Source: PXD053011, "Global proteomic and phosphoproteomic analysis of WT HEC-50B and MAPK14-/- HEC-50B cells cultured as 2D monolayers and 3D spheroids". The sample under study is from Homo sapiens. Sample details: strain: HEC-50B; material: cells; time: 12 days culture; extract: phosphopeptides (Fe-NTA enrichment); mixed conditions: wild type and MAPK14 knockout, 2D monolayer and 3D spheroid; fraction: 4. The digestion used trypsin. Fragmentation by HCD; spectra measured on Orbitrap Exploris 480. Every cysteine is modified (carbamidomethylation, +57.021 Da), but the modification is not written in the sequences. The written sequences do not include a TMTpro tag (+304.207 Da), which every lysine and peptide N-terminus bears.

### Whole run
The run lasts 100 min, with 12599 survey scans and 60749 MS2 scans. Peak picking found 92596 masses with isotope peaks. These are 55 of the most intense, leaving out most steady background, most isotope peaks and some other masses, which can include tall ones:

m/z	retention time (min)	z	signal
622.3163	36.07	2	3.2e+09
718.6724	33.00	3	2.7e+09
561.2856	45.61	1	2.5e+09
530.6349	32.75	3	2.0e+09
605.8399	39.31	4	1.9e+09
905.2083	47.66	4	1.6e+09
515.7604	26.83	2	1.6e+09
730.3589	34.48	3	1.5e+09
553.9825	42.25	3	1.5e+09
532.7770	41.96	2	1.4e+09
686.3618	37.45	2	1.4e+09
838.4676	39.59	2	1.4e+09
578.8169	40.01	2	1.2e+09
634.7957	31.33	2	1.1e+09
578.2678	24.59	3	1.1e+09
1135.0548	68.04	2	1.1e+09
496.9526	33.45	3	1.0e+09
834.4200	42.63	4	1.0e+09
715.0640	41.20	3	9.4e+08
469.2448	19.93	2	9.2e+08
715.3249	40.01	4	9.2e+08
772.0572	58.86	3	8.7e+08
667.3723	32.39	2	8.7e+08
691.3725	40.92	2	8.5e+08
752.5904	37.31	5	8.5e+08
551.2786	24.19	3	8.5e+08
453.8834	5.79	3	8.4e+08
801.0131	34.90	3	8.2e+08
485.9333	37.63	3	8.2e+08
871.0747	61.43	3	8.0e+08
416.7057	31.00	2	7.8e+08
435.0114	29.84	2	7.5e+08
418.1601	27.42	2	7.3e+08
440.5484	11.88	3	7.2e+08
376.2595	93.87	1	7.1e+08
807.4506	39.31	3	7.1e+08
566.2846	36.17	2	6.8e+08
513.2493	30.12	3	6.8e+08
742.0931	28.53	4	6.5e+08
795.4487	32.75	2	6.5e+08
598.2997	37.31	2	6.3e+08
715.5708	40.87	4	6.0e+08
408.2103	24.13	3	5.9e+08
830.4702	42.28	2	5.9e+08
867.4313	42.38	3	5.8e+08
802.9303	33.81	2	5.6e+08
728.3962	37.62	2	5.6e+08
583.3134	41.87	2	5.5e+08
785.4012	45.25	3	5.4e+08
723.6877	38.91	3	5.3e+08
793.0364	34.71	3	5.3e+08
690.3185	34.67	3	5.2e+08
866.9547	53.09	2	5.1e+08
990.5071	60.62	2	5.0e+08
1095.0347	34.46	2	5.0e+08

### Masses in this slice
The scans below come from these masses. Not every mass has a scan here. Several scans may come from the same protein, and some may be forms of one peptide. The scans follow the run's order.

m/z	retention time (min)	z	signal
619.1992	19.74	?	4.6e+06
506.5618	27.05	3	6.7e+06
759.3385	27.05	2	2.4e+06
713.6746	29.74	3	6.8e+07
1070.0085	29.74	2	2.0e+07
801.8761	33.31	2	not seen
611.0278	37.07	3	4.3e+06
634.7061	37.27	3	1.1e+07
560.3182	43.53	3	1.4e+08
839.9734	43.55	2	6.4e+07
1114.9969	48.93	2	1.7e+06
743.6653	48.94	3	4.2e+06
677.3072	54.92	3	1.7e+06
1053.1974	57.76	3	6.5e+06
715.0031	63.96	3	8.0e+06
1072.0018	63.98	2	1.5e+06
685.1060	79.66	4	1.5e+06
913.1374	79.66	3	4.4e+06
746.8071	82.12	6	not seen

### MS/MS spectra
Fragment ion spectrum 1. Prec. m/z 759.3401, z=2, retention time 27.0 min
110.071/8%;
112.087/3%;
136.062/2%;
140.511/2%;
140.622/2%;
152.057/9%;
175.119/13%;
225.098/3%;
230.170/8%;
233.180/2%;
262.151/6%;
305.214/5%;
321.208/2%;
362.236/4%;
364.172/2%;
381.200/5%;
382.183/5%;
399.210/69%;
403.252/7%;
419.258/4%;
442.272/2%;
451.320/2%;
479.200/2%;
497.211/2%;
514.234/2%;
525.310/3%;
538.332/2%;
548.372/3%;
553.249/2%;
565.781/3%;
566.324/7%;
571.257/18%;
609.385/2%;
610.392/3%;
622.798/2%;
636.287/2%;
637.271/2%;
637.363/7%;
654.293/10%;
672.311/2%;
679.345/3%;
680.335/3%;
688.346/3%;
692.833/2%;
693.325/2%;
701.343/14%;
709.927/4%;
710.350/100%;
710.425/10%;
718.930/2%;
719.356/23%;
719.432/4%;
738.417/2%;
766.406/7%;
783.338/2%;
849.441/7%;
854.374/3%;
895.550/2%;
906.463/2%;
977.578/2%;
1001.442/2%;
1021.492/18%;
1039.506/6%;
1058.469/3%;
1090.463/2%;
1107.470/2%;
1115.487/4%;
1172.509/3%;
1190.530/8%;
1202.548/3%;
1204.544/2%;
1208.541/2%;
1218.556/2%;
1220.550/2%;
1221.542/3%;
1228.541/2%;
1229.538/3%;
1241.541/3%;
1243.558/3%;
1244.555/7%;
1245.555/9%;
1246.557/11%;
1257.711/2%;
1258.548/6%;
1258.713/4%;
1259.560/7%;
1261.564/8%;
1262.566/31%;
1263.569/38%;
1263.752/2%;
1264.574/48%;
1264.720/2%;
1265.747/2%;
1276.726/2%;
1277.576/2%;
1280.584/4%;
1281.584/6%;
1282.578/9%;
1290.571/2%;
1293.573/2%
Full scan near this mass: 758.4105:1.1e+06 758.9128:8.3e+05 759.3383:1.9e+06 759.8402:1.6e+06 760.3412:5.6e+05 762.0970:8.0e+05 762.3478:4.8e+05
Putative peptide: GGFAET(+79.97)GDHSR
ID confidence: 99%
Assignments:
  110.071 immonium H
  112.087 immonium R-NH3
  175.119 y1
  225.098 internal HS
  262.151 y2
  305.214 whole tag
  362.236 b1
  381.200 y3-H2O
  382.183 y3-NH3
  399.210 y3
  419.258 b2
  497.211 y4-NH3
  514.234 y4
  538.332 a3
  553.249 y5-H2O
  566.324 b3
  571.257 y5
  637.363 b4
  654.293 y6-H3PO4
  710.350 precursor-H3PO4²⁺
  766.406 b5
  783.338 y7-H3PO4
  849.441 b6-H3PO4
  854.374 y8-H3PO4
  906.463 b7-H3PO4
  1001.442 y9-H3PO4
  1021.492 b8-H3PO4
  1058.469 y10-H3PO4

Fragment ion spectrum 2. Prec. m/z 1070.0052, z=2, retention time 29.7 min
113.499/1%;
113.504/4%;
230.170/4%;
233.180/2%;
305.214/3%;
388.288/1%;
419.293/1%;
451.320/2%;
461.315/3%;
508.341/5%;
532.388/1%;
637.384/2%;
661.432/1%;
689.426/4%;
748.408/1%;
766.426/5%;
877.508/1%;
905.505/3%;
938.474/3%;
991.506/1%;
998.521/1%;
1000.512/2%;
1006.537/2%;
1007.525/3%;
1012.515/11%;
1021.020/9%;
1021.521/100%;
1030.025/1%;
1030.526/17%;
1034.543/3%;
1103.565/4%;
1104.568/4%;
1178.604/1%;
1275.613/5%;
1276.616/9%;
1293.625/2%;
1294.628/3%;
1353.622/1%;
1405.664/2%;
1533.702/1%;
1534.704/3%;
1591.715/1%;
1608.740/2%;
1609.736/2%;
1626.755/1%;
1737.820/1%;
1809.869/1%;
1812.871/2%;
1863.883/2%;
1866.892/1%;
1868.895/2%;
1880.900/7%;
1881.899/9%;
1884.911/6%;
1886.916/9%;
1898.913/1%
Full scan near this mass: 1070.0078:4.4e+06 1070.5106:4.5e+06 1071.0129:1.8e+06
Putative peptide: RVESEES(+79.97)GDEEGK
ID confidence: 99%
Assignments:
  305.214 whole tag
  451.320 y1
  461.315 b1
  508.341 y2
  532.388 a2
  637.384 y3
  661.432 a3
  689.426 b3
  766.426 y4
  877.508 a5
  905.505 b5
  938.474 y6
  1021.020 precursor-H3PO4²⁺
  1034.543 b6
  1103.565 b7-H3PO4
  1104.568 b7-H3PO4+i
  1275.613 b9-H3PO4
  1533.702 b11-H3PO4

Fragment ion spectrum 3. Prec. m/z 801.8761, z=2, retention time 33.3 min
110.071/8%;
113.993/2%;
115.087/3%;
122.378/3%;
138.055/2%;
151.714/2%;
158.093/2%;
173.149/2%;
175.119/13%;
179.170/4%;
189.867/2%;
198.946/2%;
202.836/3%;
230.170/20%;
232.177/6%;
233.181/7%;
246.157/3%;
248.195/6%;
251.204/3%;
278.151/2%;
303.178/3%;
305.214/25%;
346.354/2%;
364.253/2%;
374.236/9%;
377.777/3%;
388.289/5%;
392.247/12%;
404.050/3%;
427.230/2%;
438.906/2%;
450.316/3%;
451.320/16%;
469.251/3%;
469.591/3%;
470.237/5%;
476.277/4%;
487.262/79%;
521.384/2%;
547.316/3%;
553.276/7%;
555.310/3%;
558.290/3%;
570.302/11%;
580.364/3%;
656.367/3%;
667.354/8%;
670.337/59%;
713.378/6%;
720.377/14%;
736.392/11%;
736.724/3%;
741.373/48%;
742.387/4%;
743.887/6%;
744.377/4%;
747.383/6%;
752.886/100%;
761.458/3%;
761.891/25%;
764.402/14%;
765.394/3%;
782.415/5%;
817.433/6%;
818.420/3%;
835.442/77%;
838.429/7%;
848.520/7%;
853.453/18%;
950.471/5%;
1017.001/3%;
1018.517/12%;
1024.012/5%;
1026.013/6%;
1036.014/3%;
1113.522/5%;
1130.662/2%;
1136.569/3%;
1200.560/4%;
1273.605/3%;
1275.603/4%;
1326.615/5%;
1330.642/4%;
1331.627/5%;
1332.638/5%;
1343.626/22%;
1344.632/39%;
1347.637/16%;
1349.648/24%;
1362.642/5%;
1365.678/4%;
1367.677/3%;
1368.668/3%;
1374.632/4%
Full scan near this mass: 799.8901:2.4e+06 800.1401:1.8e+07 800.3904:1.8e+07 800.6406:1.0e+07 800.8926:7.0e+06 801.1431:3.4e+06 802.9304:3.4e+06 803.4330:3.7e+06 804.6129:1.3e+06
Putative peptide: SYDAPPT(+79.97)PSGAR
ID confidence: 99%
Assignments:
  158.093 y1-NH3
  175.119 y1
  246.157 y2
  303.178 y3
  305.214 whole tag
  364.253 a1
  392.247 b1
  469.251 y5-H2O
  470.237 y5-NH3
  487.262 y5
  555.310 b2
  570.302 y6-H3PO4
  667.354 y7-H3PO4
  670.337 b3
  713.378 a4
  741.373 b4
  752.886 precursor-H3PO4²⁺
  764.402 y8-H3PO4
  835.442 y9-H3PO4
  838.429 b5
  950.471 y10-H3PO4
  1018.517 b7-H3PO4
  1113.522 y11-H3PO4

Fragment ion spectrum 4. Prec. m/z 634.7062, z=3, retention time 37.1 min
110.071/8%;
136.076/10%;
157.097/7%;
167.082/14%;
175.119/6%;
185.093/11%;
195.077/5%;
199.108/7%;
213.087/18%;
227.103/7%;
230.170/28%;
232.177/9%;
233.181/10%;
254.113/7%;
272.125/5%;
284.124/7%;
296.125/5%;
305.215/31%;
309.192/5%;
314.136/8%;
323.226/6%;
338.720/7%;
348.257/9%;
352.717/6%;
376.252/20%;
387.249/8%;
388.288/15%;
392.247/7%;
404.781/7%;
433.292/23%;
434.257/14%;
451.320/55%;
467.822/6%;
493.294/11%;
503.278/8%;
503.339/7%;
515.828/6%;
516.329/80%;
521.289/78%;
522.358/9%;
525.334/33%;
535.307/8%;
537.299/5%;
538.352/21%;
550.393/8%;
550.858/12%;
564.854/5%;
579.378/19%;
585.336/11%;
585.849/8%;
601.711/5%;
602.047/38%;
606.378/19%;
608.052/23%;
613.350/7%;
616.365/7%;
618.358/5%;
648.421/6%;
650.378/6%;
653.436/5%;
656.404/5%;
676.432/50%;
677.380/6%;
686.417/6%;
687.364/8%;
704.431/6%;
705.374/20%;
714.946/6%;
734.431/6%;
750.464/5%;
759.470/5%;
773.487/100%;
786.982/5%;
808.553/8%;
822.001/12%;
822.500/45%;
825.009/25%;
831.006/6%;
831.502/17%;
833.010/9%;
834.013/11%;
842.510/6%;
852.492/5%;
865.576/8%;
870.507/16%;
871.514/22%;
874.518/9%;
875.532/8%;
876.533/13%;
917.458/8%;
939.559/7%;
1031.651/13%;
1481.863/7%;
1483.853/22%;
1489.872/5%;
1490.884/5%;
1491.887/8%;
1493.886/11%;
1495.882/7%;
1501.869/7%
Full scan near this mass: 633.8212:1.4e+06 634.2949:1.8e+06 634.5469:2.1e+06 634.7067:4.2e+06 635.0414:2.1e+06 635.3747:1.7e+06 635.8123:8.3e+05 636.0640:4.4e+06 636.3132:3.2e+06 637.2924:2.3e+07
Putative peptide: AKGPS(+79.97)PPGAK
ID confidence: 99%
Assignments:
  305.215 whole tag
  338.720 y4²⁺
  348.257 a1
  376.252 b1
  387.249 y5²⁺
  404.781 b2²⁺
  433.292 b3²⁺
  451.320 y1
  516.329 b5-H3PO4²⁺
  522.358 y2
  564.854 b6-H3PO4²⁺
  579.378 y3
  602.047 precursor-H3PO4³⁺
  676.432 y4
  714.946 y9-H3PO4²⁺
  773.487 y5
  808.553 b2
  842.510 y6-H3PO4
  865.576 b3
  939.559 y7-H3PO4
  1031.651 b5-H3PO4

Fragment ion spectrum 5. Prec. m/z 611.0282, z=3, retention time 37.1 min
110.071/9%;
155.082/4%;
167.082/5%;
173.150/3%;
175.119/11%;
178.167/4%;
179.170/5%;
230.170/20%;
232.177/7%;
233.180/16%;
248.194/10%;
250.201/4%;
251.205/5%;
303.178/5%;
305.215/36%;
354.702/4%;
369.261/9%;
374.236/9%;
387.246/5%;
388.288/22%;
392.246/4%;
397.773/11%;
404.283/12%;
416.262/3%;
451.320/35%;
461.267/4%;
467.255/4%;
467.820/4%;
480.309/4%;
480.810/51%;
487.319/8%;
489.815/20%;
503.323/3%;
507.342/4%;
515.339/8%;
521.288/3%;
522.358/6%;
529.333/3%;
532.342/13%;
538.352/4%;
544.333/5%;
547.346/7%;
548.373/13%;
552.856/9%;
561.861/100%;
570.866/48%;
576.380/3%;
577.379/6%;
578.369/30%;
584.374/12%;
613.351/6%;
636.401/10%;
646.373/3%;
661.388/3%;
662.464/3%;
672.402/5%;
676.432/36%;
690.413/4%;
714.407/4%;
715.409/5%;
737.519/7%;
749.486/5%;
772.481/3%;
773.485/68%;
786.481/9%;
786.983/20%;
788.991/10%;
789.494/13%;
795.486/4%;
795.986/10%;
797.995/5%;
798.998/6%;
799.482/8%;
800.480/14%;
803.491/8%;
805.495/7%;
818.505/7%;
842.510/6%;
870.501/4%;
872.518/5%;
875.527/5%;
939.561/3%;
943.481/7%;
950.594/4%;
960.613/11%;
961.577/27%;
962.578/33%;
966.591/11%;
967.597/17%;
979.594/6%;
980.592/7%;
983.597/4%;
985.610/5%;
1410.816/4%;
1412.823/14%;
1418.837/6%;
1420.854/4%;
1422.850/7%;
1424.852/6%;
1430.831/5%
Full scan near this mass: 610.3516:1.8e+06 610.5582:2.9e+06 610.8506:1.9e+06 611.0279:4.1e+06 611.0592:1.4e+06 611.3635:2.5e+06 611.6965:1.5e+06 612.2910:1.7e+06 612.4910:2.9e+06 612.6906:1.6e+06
Relative to scan 4, the neutral mass is about 71.03 Da lighter. Shared peaks include scan 4's y1, y2, y4, y5 and y5²⁺. Shifted by that mass, divided by the ion's charge: scan 4's b2 to 737.519 (b1 here), b2²⁺ to 369.261 (b1²⁺ here), b3²⁺ to 397.773 (b2²⁺ here).
Putative peptide: KGPS(+79.97)PPGAK
ID confidence: 99%
Assignments:
  305.215 whole tag
  369.261 b1²⁺
  387.246 y5²⁺
  397.773 b2²⁺
  451.320 y1
  480.810 b4-H3PO4²⁺
  521.288 b4-NH3²⁺
  522.358 y2
  529.333 b5-H3PO4²⁺
  578.369 precursor-H3PO4³⁺
  676.432 y4
  737.519 b1
  773.485 y5
  842.510 y6-H3PO4
  939.561 y7-H3PO4
  960.613 b4-H3PO4

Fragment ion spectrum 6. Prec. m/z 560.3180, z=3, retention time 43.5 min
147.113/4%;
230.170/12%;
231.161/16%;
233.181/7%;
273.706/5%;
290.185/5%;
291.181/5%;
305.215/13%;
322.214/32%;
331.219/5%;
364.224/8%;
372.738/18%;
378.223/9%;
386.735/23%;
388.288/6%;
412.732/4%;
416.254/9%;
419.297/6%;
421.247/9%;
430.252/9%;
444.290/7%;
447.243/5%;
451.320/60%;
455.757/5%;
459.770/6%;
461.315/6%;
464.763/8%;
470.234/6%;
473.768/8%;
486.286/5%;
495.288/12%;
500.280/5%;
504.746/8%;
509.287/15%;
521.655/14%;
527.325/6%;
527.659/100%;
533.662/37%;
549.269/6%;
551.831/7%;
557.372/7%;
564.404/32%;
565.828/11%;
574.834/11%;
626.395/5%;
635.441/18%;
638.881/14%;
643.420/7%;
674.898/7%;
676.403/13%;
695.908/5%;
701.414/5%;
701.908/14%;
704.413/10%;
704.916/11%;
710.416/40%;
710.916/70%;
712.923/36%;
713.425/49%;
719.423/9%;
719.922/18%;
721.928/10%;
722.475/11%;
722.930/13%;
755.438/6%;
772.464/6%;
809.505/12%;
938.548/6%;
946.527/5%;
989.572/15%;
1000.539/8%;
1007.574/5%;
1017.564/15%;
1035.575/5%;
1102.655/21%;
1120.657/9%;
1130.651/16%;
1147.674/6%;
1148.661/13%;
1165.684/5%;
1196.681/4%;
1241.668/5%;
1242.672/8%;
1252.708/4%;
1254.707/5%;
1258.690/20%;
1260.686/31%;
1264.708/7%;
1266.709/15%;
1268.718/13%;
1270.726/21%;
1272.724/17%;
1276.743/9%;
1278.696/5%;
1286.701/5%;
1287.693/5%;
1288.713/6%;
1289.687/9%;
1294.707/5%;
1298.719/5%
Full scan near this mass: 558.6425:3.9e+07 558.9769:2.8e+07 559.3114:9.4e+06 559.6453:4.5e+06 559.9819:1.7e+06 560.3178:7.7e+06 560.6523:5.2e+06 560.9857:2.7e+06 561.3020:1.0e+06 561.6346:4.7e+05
Putative peptide: RLS(+79.97)ESSALK
ID confidence: 99%
Assignments:
  231.161 b1²⁺
  305.215 whole tag
  322.214 b3-H3PO4²⁺
  386.735 b4-H3PO4²⁺
  430.252 b5-H3PO4²⁺
  451.320 y1
  461.315 b1
  470.234 b5-H2O²⁺
  473.768 b6-H3PO4²⁺
  509.287 b7-H3PO4²⁺
  527.659 precursor-H3PO4³⁺
  549.269 b7-H2O²⁺
  557.372 b2-NH3
  564.404 y2
  565.828 b8-H3PO4²⁺
  635.441 y3
  643.420 b3-H3PO4
  722.475 y4
  772.464 b4-H3PO4
  809.505 y5
  938.548 y6
  946.527 b6-H3PO4
  1007.574 y7-H3PO4
  1017.564 b7-H3PO4
  1120.657 y8-H3PO4
  1130.651 b8-H3PO4

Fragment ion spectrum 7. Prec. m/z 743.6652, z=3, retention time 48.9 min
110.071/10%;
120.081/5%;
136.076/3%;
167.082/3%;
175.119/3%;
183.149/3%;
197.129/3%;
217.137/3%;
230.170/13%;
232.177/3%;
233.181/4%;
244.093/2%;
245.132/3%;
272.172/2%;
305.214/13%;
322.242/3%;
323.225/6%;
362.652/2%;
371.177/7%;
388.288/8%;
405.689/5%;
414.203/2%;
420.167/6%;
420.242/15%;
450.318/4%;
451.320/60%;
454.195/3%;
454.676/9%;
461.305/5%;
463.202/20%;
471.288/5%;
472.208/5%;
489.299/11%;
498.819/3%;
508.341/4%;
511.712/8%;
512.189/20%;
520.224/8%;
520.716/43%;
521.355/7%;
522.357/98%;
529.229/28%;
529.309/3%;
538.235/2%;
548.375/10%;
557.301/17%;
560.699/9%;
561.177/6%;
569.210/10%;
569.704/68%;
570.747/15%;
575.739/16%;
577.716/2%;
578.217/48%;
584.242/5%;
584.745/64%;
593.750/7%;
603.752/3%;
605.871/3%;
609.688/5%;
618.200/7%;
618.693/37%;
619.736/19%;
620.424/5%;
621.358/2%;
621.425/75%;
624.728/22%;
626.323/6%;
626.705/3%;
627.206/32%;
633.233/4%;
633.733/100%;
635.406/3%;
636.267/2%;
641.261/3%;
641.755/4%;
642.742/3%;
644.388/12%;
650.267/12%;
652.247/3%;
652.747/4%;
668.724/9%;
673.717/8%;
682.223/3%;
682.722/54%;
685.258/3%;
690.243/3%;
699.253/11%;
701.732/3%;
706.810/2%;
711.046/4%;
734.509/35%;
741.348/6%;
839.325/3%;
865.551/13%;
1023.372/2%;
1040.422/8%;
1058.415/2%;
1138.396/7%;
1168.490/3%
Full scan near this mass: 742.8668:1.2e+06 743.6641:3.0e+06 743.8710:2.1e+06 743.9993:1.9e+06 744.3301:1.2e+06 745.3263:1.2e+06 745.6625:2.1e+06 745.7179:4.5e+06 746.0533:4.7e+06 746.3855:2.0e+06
Putative peptide: DHS(+79.97)DS(+79.97)DDQMLVAK
ID confidence: 99%
Assignments:
  110.071 immonium H
  217.137 internal ML-CO
  244.093 internal DQ
  245.132 internal ML
  305.214 whole tag
  362.652 b3²⁺
  371.177 b4-H3PO4²⁺
  420.167 b4²⁺
  420.242 b1
  451.320 y1
  454.676 b5-H3PO4²⁺
  512.189 b6-H3PO4²⁺
  522.357 y2
  529.309 a2
  557.301 b2
  561.177 b6²⁺
  569.704 b7-H3PO4²⁺
  609.688 b7-H2O²⁺
  618.693 b7²⁺
  621.425 y3
  626.323 b3-H3PO4
  633.733 b8-H3PO4²⁺
  673.717 b8-H2O²⁺
  682.722 b8²⁺
  699.253 b9-H3PO4²⁺
  734.509 y4
  741.348 b4-H3PO4
  839.325 b4
  865.551 y5
  1023.372 b6-H3PO4
  1138.396 b7-H3PO4

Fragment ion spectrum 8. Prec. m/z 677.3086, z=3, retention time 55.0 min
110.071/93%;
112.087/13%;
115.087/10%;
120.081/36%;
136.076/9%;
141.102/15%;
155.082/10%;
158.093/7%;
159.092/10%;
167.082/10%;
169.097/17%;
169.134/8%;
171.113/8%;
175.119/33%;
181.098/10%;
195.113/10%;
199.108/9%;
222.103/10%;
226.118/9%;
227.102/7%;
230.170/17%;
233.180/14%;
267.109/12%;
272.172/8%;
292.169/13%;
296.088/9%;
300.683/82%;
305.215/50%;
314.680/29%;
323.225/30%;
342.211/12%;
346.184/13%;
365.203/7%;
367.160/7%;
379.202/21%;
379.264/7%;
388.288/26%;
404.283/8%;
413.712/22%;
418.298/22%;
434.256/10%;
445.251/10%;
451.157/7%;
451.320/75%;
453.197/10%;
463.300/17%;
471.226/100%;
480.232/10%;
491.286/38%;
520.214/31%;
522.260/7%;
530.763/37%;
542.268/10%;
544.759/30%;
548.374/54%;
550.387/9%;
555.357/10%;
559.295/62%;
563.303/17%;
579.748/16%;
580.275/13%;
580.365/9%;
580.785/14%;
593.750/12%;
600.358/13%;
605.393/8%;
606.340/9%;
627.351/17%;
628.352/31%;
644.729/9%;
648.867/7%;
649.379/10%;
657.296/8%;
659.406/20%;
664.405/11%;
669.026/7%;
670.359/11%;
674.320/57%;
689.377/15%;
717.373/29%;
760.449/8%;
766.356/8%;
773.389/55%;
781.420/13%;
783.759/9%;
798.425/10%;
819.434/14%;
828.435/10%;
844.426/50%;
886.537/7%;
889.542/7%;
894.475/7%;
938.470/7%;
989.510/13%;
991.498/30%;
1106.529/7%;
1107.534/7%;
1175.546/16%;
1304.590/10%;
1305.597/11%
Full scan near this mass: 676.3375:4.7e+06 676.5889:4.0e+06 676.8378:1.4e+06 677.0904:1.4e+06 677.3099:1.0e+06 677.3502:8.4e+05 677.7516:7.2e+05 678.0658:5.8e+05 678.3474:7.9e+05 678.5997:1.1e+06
Putative peptide: WHES(+79.97)DFAVDNVGNR
ID confidence: 99%
Assignments:
  110.071 immonium H
  112.087 immonium R-NH3
  120.081 immonium F
  158.093 y1-NH3
  159.092 immonium W
  171.113 internal AV
  175.119 y1
  267.109 internal HE
  305.215 whole tag
  314.680 b2²⁺
  346.184 y3
  379.202 b3²⁺
  413.712 b4-H3PO4²⁺
  445.251 y4
  463.300 a1
  471.226 b5-H3PO4²⁺
  520.214 b5²⁺
  542.268 y5-NH3
  544.759 b6-H3PO4²⁺
  559.295 y5
  580.275 b7-H3PO4²⁺
  593.750 b6²⁺
  600.358 a2
  628.352 b2
  657.296 y6-NH3
  674.320 y6
  773.389 y7
  844.426 y8
  991.498 y9
  1106.529 y10
  1107.534 y10+i
  1175.546 y11-H3PO4
  1304.590 y12-H3PO4
  1305.597 y12-H3PO4+i

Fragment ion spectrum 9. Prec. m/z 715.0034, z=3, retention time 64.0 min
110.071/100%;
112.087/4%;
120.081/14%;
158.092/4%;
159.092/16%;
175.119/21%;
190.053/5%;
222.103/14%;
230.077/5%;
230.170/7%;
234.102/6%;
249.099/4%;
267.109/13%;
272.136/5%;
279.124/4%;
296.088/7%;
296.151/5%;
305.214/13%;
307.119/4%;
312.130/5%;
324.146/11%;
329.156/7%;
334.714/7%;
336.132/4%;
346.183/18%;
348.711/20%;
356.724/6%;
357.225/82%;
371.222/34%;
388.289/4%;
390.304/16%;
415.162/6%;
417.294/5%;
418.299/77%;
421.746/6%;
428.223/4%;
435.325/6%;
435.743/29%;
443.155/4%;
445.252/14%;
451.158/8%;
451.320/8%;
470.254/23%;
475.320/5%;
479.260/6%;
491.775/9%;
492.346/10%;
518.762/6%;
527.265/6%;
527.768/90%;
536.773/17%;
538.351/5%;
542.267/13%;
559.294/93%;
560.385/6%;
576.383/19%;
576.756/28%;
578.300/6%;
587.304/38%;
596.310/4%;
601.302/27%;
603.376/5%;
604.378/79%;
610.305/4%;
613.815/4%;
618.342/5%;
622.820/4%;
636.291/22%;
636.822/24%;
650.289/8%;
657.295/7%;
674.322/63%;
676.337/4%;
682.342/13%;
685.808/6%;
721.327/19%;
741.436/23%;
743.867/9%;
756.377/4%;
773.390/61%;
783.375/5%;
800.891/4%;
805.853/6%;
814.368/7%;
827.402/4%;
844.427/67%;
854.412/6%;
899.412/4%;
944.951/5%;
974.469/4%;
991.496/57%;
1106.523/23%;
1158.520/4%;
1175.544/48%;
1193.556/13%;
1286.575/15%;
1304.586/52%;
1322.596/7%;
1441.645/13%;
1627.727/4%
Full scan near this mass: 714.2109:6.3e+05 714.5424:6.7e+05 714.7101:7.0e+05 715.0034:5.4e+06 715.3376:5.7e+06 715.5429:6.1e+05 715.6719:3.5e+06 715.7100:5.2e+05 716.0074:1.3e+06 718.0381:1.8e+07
Compared with scan 8, the neutral mass is about 113.08 Da heavier. Shared peaks include scan 8's y3, y4, y5, y6, y7, y8, y9 and y10. Moved by the same mass, divided by the ion's charge: that scan's b2 to 741.436 (b3 here), b2²⁺ to 371.222 (b3²⁺ here), b3²⁺ to 435.743 (b4²⁺ here), b5²⁺ to 576.756 (b6²⁺ here), b6²⁺ to 650.289 (b7²⁺ here).
Putative peptide: LWHES(+79.97)DFAVDNVGNR
ID confidence: 99%
Assignments:
  110.071 immonium H
  112.087 immonium R-NH3
  120.081 immonium F
  158.092 y1-NH3
  159.092 immonium W
  175.119 y1
  230.077 internal DN
  249.099 internal HE-H2O
  267.109 internal HE
  272.136 y2-NH3
  296.151 internal WH-CO
  305.214 whole tag
  324.146 internal WH
  329.156 y3-NH3
  346.183 y3
  371.222 b3²⁺
  390.304 a1
  418.299 b1
  428.223 y4-NH3
  435.743 b4²⁺
  445.252 y4
  470.254 b5-H3PO4²⁺
  527.768 b6-H3PO4²⁺
  542.267 y5-NH3
  559.294 y5
  576.383 a2
  576.756 b6²⁺
  601.302 b7-H3PO4²⁺
  604.378 b2
  636.822 b8-H3PO4²⁺
  650.289 b7²⁺
  657.295 y6-NH3
  674.322 y6
  682.342 precursor-H3PO4³⁺
  685.808 b8²⁺
  721.327 y13-H3PO4²⁺
  741.436 b3
  743.867 b10-H3PO4²⁺
  773.390 y7
  800.891 b11-H3PO4²⁺
  814.368 y14-H3PO4²⁺
  827.402 y8-NH3
  844.427 y8
  899.412 b12²⁺
  974.469 y9-NH3
  991.496 y9
  1106.523 y10
  1175.544 y11-H3PO4
  1304.586 y12-H3PO4
  1441.645 y13-H3PO4
  1627.727 y14-H3PO4

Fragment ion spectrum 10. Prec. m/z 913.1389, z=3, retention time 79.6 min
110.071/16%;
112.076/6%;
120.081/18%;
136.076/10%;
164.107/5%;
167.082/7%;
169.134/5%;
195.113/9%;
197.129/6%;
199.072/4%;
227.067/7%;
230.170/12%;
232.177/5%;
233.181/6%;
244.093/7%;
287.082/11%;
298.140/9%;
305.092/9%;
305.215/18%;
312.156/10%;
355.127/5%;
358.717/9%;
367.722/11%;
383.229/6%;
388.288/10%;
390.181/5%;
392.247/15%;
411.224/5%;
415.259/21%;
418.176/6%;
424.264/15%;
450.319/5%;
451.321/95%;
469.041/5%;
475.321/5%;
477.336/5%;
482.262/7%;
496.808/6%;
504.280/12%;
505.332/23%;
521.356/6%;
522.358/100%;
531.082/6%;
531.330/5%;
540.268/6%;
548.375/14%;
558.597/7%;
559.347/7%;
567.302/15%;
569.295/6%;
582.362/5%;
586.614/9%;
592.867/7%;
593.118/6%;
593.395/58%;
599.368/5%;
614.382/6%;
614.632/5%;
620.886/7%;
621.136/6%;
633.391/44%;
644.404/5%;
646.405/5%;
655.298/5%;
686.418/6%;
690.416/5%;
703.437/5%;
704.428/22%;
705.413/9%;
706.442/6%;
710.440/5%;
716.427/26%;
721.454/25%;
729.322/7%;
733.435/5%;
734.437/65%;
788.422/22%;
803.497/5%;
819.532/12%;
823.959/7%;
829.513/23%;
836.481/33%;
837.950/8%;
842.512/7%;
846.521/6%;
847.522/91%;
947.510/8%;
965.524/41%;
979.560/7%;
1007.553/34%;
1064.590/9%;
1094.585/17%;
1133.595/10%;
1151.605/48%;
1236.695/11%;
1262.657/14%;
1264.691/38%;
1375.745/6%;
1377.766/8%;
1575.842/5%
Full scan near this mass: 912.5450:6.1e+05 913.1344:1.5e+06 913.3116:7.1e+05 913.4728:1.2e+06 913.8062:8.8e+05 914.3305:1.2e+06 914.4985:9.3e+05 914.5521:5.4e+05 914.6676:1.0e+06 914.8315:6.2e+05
Putative peptide: SIQTICSGLLT(+79.97)DVEDQAAK
ID confidence: 99%
Assignments:
  244.093 internal DQ
  287.082 internal CSG-H2O
  305.092 internal CSG
  305.215 whole tag
  392.247 b1
  418.176 internal ICSG
  451.321 y1
  477.336 a2
  505.332 b2
  522.358 y2
  593.395 y3
  633.391 b3
  704.428 y4-NH3
  706.442 a4
  716.427 b4-H2O
  721.454 y4
  734.437 b4
  819.532 a5
  829.513 b5-H2O
  836.481 y5
  847.522 b5
  947.510 y6-H2O
  965.524 y6
  979.560 a6
  1007.553 b6
  1064.590 y7
  1094.585 b7
  1133.595 b8-H2O
  1151.605 b8
  1236.695 a9
  1262.657 y9-H3PO4
  1264.691 b9
  1375.745 y10-H3PO4
  1377.766 b10
  1575.842 b12-H3PO4

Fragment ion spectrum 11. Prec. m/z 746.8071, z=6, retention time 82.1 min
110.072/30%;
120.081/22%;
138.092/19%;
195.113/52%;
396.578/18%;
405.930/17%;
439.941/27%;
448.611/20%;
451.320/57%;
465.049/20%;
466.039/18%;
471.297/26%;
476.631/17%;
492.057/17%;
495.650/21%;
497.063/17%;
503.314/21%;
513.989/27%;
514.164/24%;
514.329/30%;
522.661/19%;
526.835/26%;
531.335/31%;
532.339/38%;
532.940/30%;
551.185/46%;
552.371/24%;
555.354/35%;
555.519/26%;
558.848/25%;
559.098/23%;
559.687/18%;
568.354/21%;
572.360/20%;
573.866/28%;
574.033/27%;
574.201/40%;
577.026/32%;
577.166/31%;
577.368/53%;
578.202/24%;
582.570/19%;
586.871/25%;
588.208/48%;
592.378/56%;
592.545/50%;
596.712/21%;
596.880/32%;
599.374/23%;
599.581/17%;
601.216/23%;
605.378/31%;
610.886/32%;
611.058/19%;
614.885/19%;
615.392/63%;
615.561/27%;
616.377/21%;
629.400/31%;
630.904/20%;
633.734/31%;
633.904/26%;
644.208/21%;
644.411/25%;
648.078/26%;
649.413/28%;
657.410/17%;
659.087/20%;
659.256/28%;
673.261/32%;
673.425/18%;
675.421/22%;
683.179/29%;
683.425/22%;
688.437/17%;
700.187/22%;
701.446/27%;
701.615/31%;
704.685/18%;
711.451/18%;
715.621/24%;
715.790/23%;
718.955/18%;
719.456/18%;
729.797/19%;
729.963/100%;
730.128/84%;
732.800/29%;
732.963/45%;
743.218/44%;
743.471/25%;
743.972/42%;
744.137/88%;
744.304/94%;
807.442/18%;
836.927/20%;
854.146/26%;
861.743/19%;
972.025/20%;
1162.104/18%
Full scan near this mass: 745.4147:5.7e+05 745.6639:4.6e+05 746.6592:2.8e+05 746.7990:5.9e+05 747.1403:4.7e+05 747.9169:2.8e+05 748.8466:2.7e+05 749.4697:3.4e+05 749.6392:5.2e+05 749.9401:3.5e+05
Putative peptide: none found

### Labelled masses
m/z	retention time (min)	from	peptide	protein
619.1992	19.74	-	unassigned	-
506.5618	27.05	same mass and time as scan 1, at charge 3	GGFAET(+79.97)GDHSR	GPATCH2
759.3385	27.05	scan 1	GGFAET(+79.97)GDHSR	GPATCH2
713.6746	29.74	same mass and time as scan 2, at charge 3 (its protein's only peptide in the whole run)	RVESEES(+79.97)GDEEGK	PPP1R7 (rests on one peptide)
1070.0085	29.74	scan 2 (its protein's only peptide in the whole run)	RVESEES(+79.97)GDEEGK	PPP1R7 (rests on one peptide)
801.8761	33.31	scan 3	SYDAPPT(+79.97)PSGAR	WRNIP1
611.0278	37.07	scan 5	KGPS(+79.97)PPGAK	WRNIP1
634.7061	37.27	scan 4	AKGPS(+79.97)PPGAK	WRNIP1
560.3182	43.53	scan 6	RLS(+79.97)ESSALK	WRNIP1
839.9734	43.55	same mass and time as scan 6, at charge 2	RLS(+79.97)ESSALK	WRNIP1
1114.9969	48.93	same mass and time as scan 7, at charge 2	DHS(+79.97)DS(+79.97)DDQMLVAK	GPATCH2
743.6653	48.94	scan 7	DHS(+79.97)DS(+79.97)DDQMLVAK	GPATCH2
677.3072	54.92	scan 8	WHES(+79.97)DFAVDNVGNR	GPATCH2
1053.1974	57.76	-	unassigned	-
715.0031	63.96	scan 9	LWHES(+79.97)DFAVDNVGNR	GPATCH2
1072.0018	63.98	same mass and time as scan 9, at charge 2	LWHES(+79.97)DFAVDNVGNR	GPATCH2
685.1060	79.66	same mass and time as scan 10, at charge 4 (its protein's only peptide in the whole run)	SIQTICSGLLT(+79.97)DVEDQAAK	RSBN1L (rests on one peptide)
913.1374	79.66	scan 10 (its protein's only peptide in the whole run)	SIQTICSGLLT(+79.97)DVEDQAAK	RSBN1L (rests on one peptide)
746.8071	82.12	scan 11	unassigned	-

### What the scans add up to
- Scans 1, 7, 8 and 9: 4 peptides of G patch domain-containing protein 2 (GPATCH2, Q9NW75). These scans cover residues 45-55, 113-125 and 142-156 of its 528 residues.
- Scans 3, 4, 5 and 6: 4 peptides of ATPase WRNIP1 (WRNIP1, Q96S55). These scans cover residues 61-70, 73-81 and 110-121 of its 665 residues.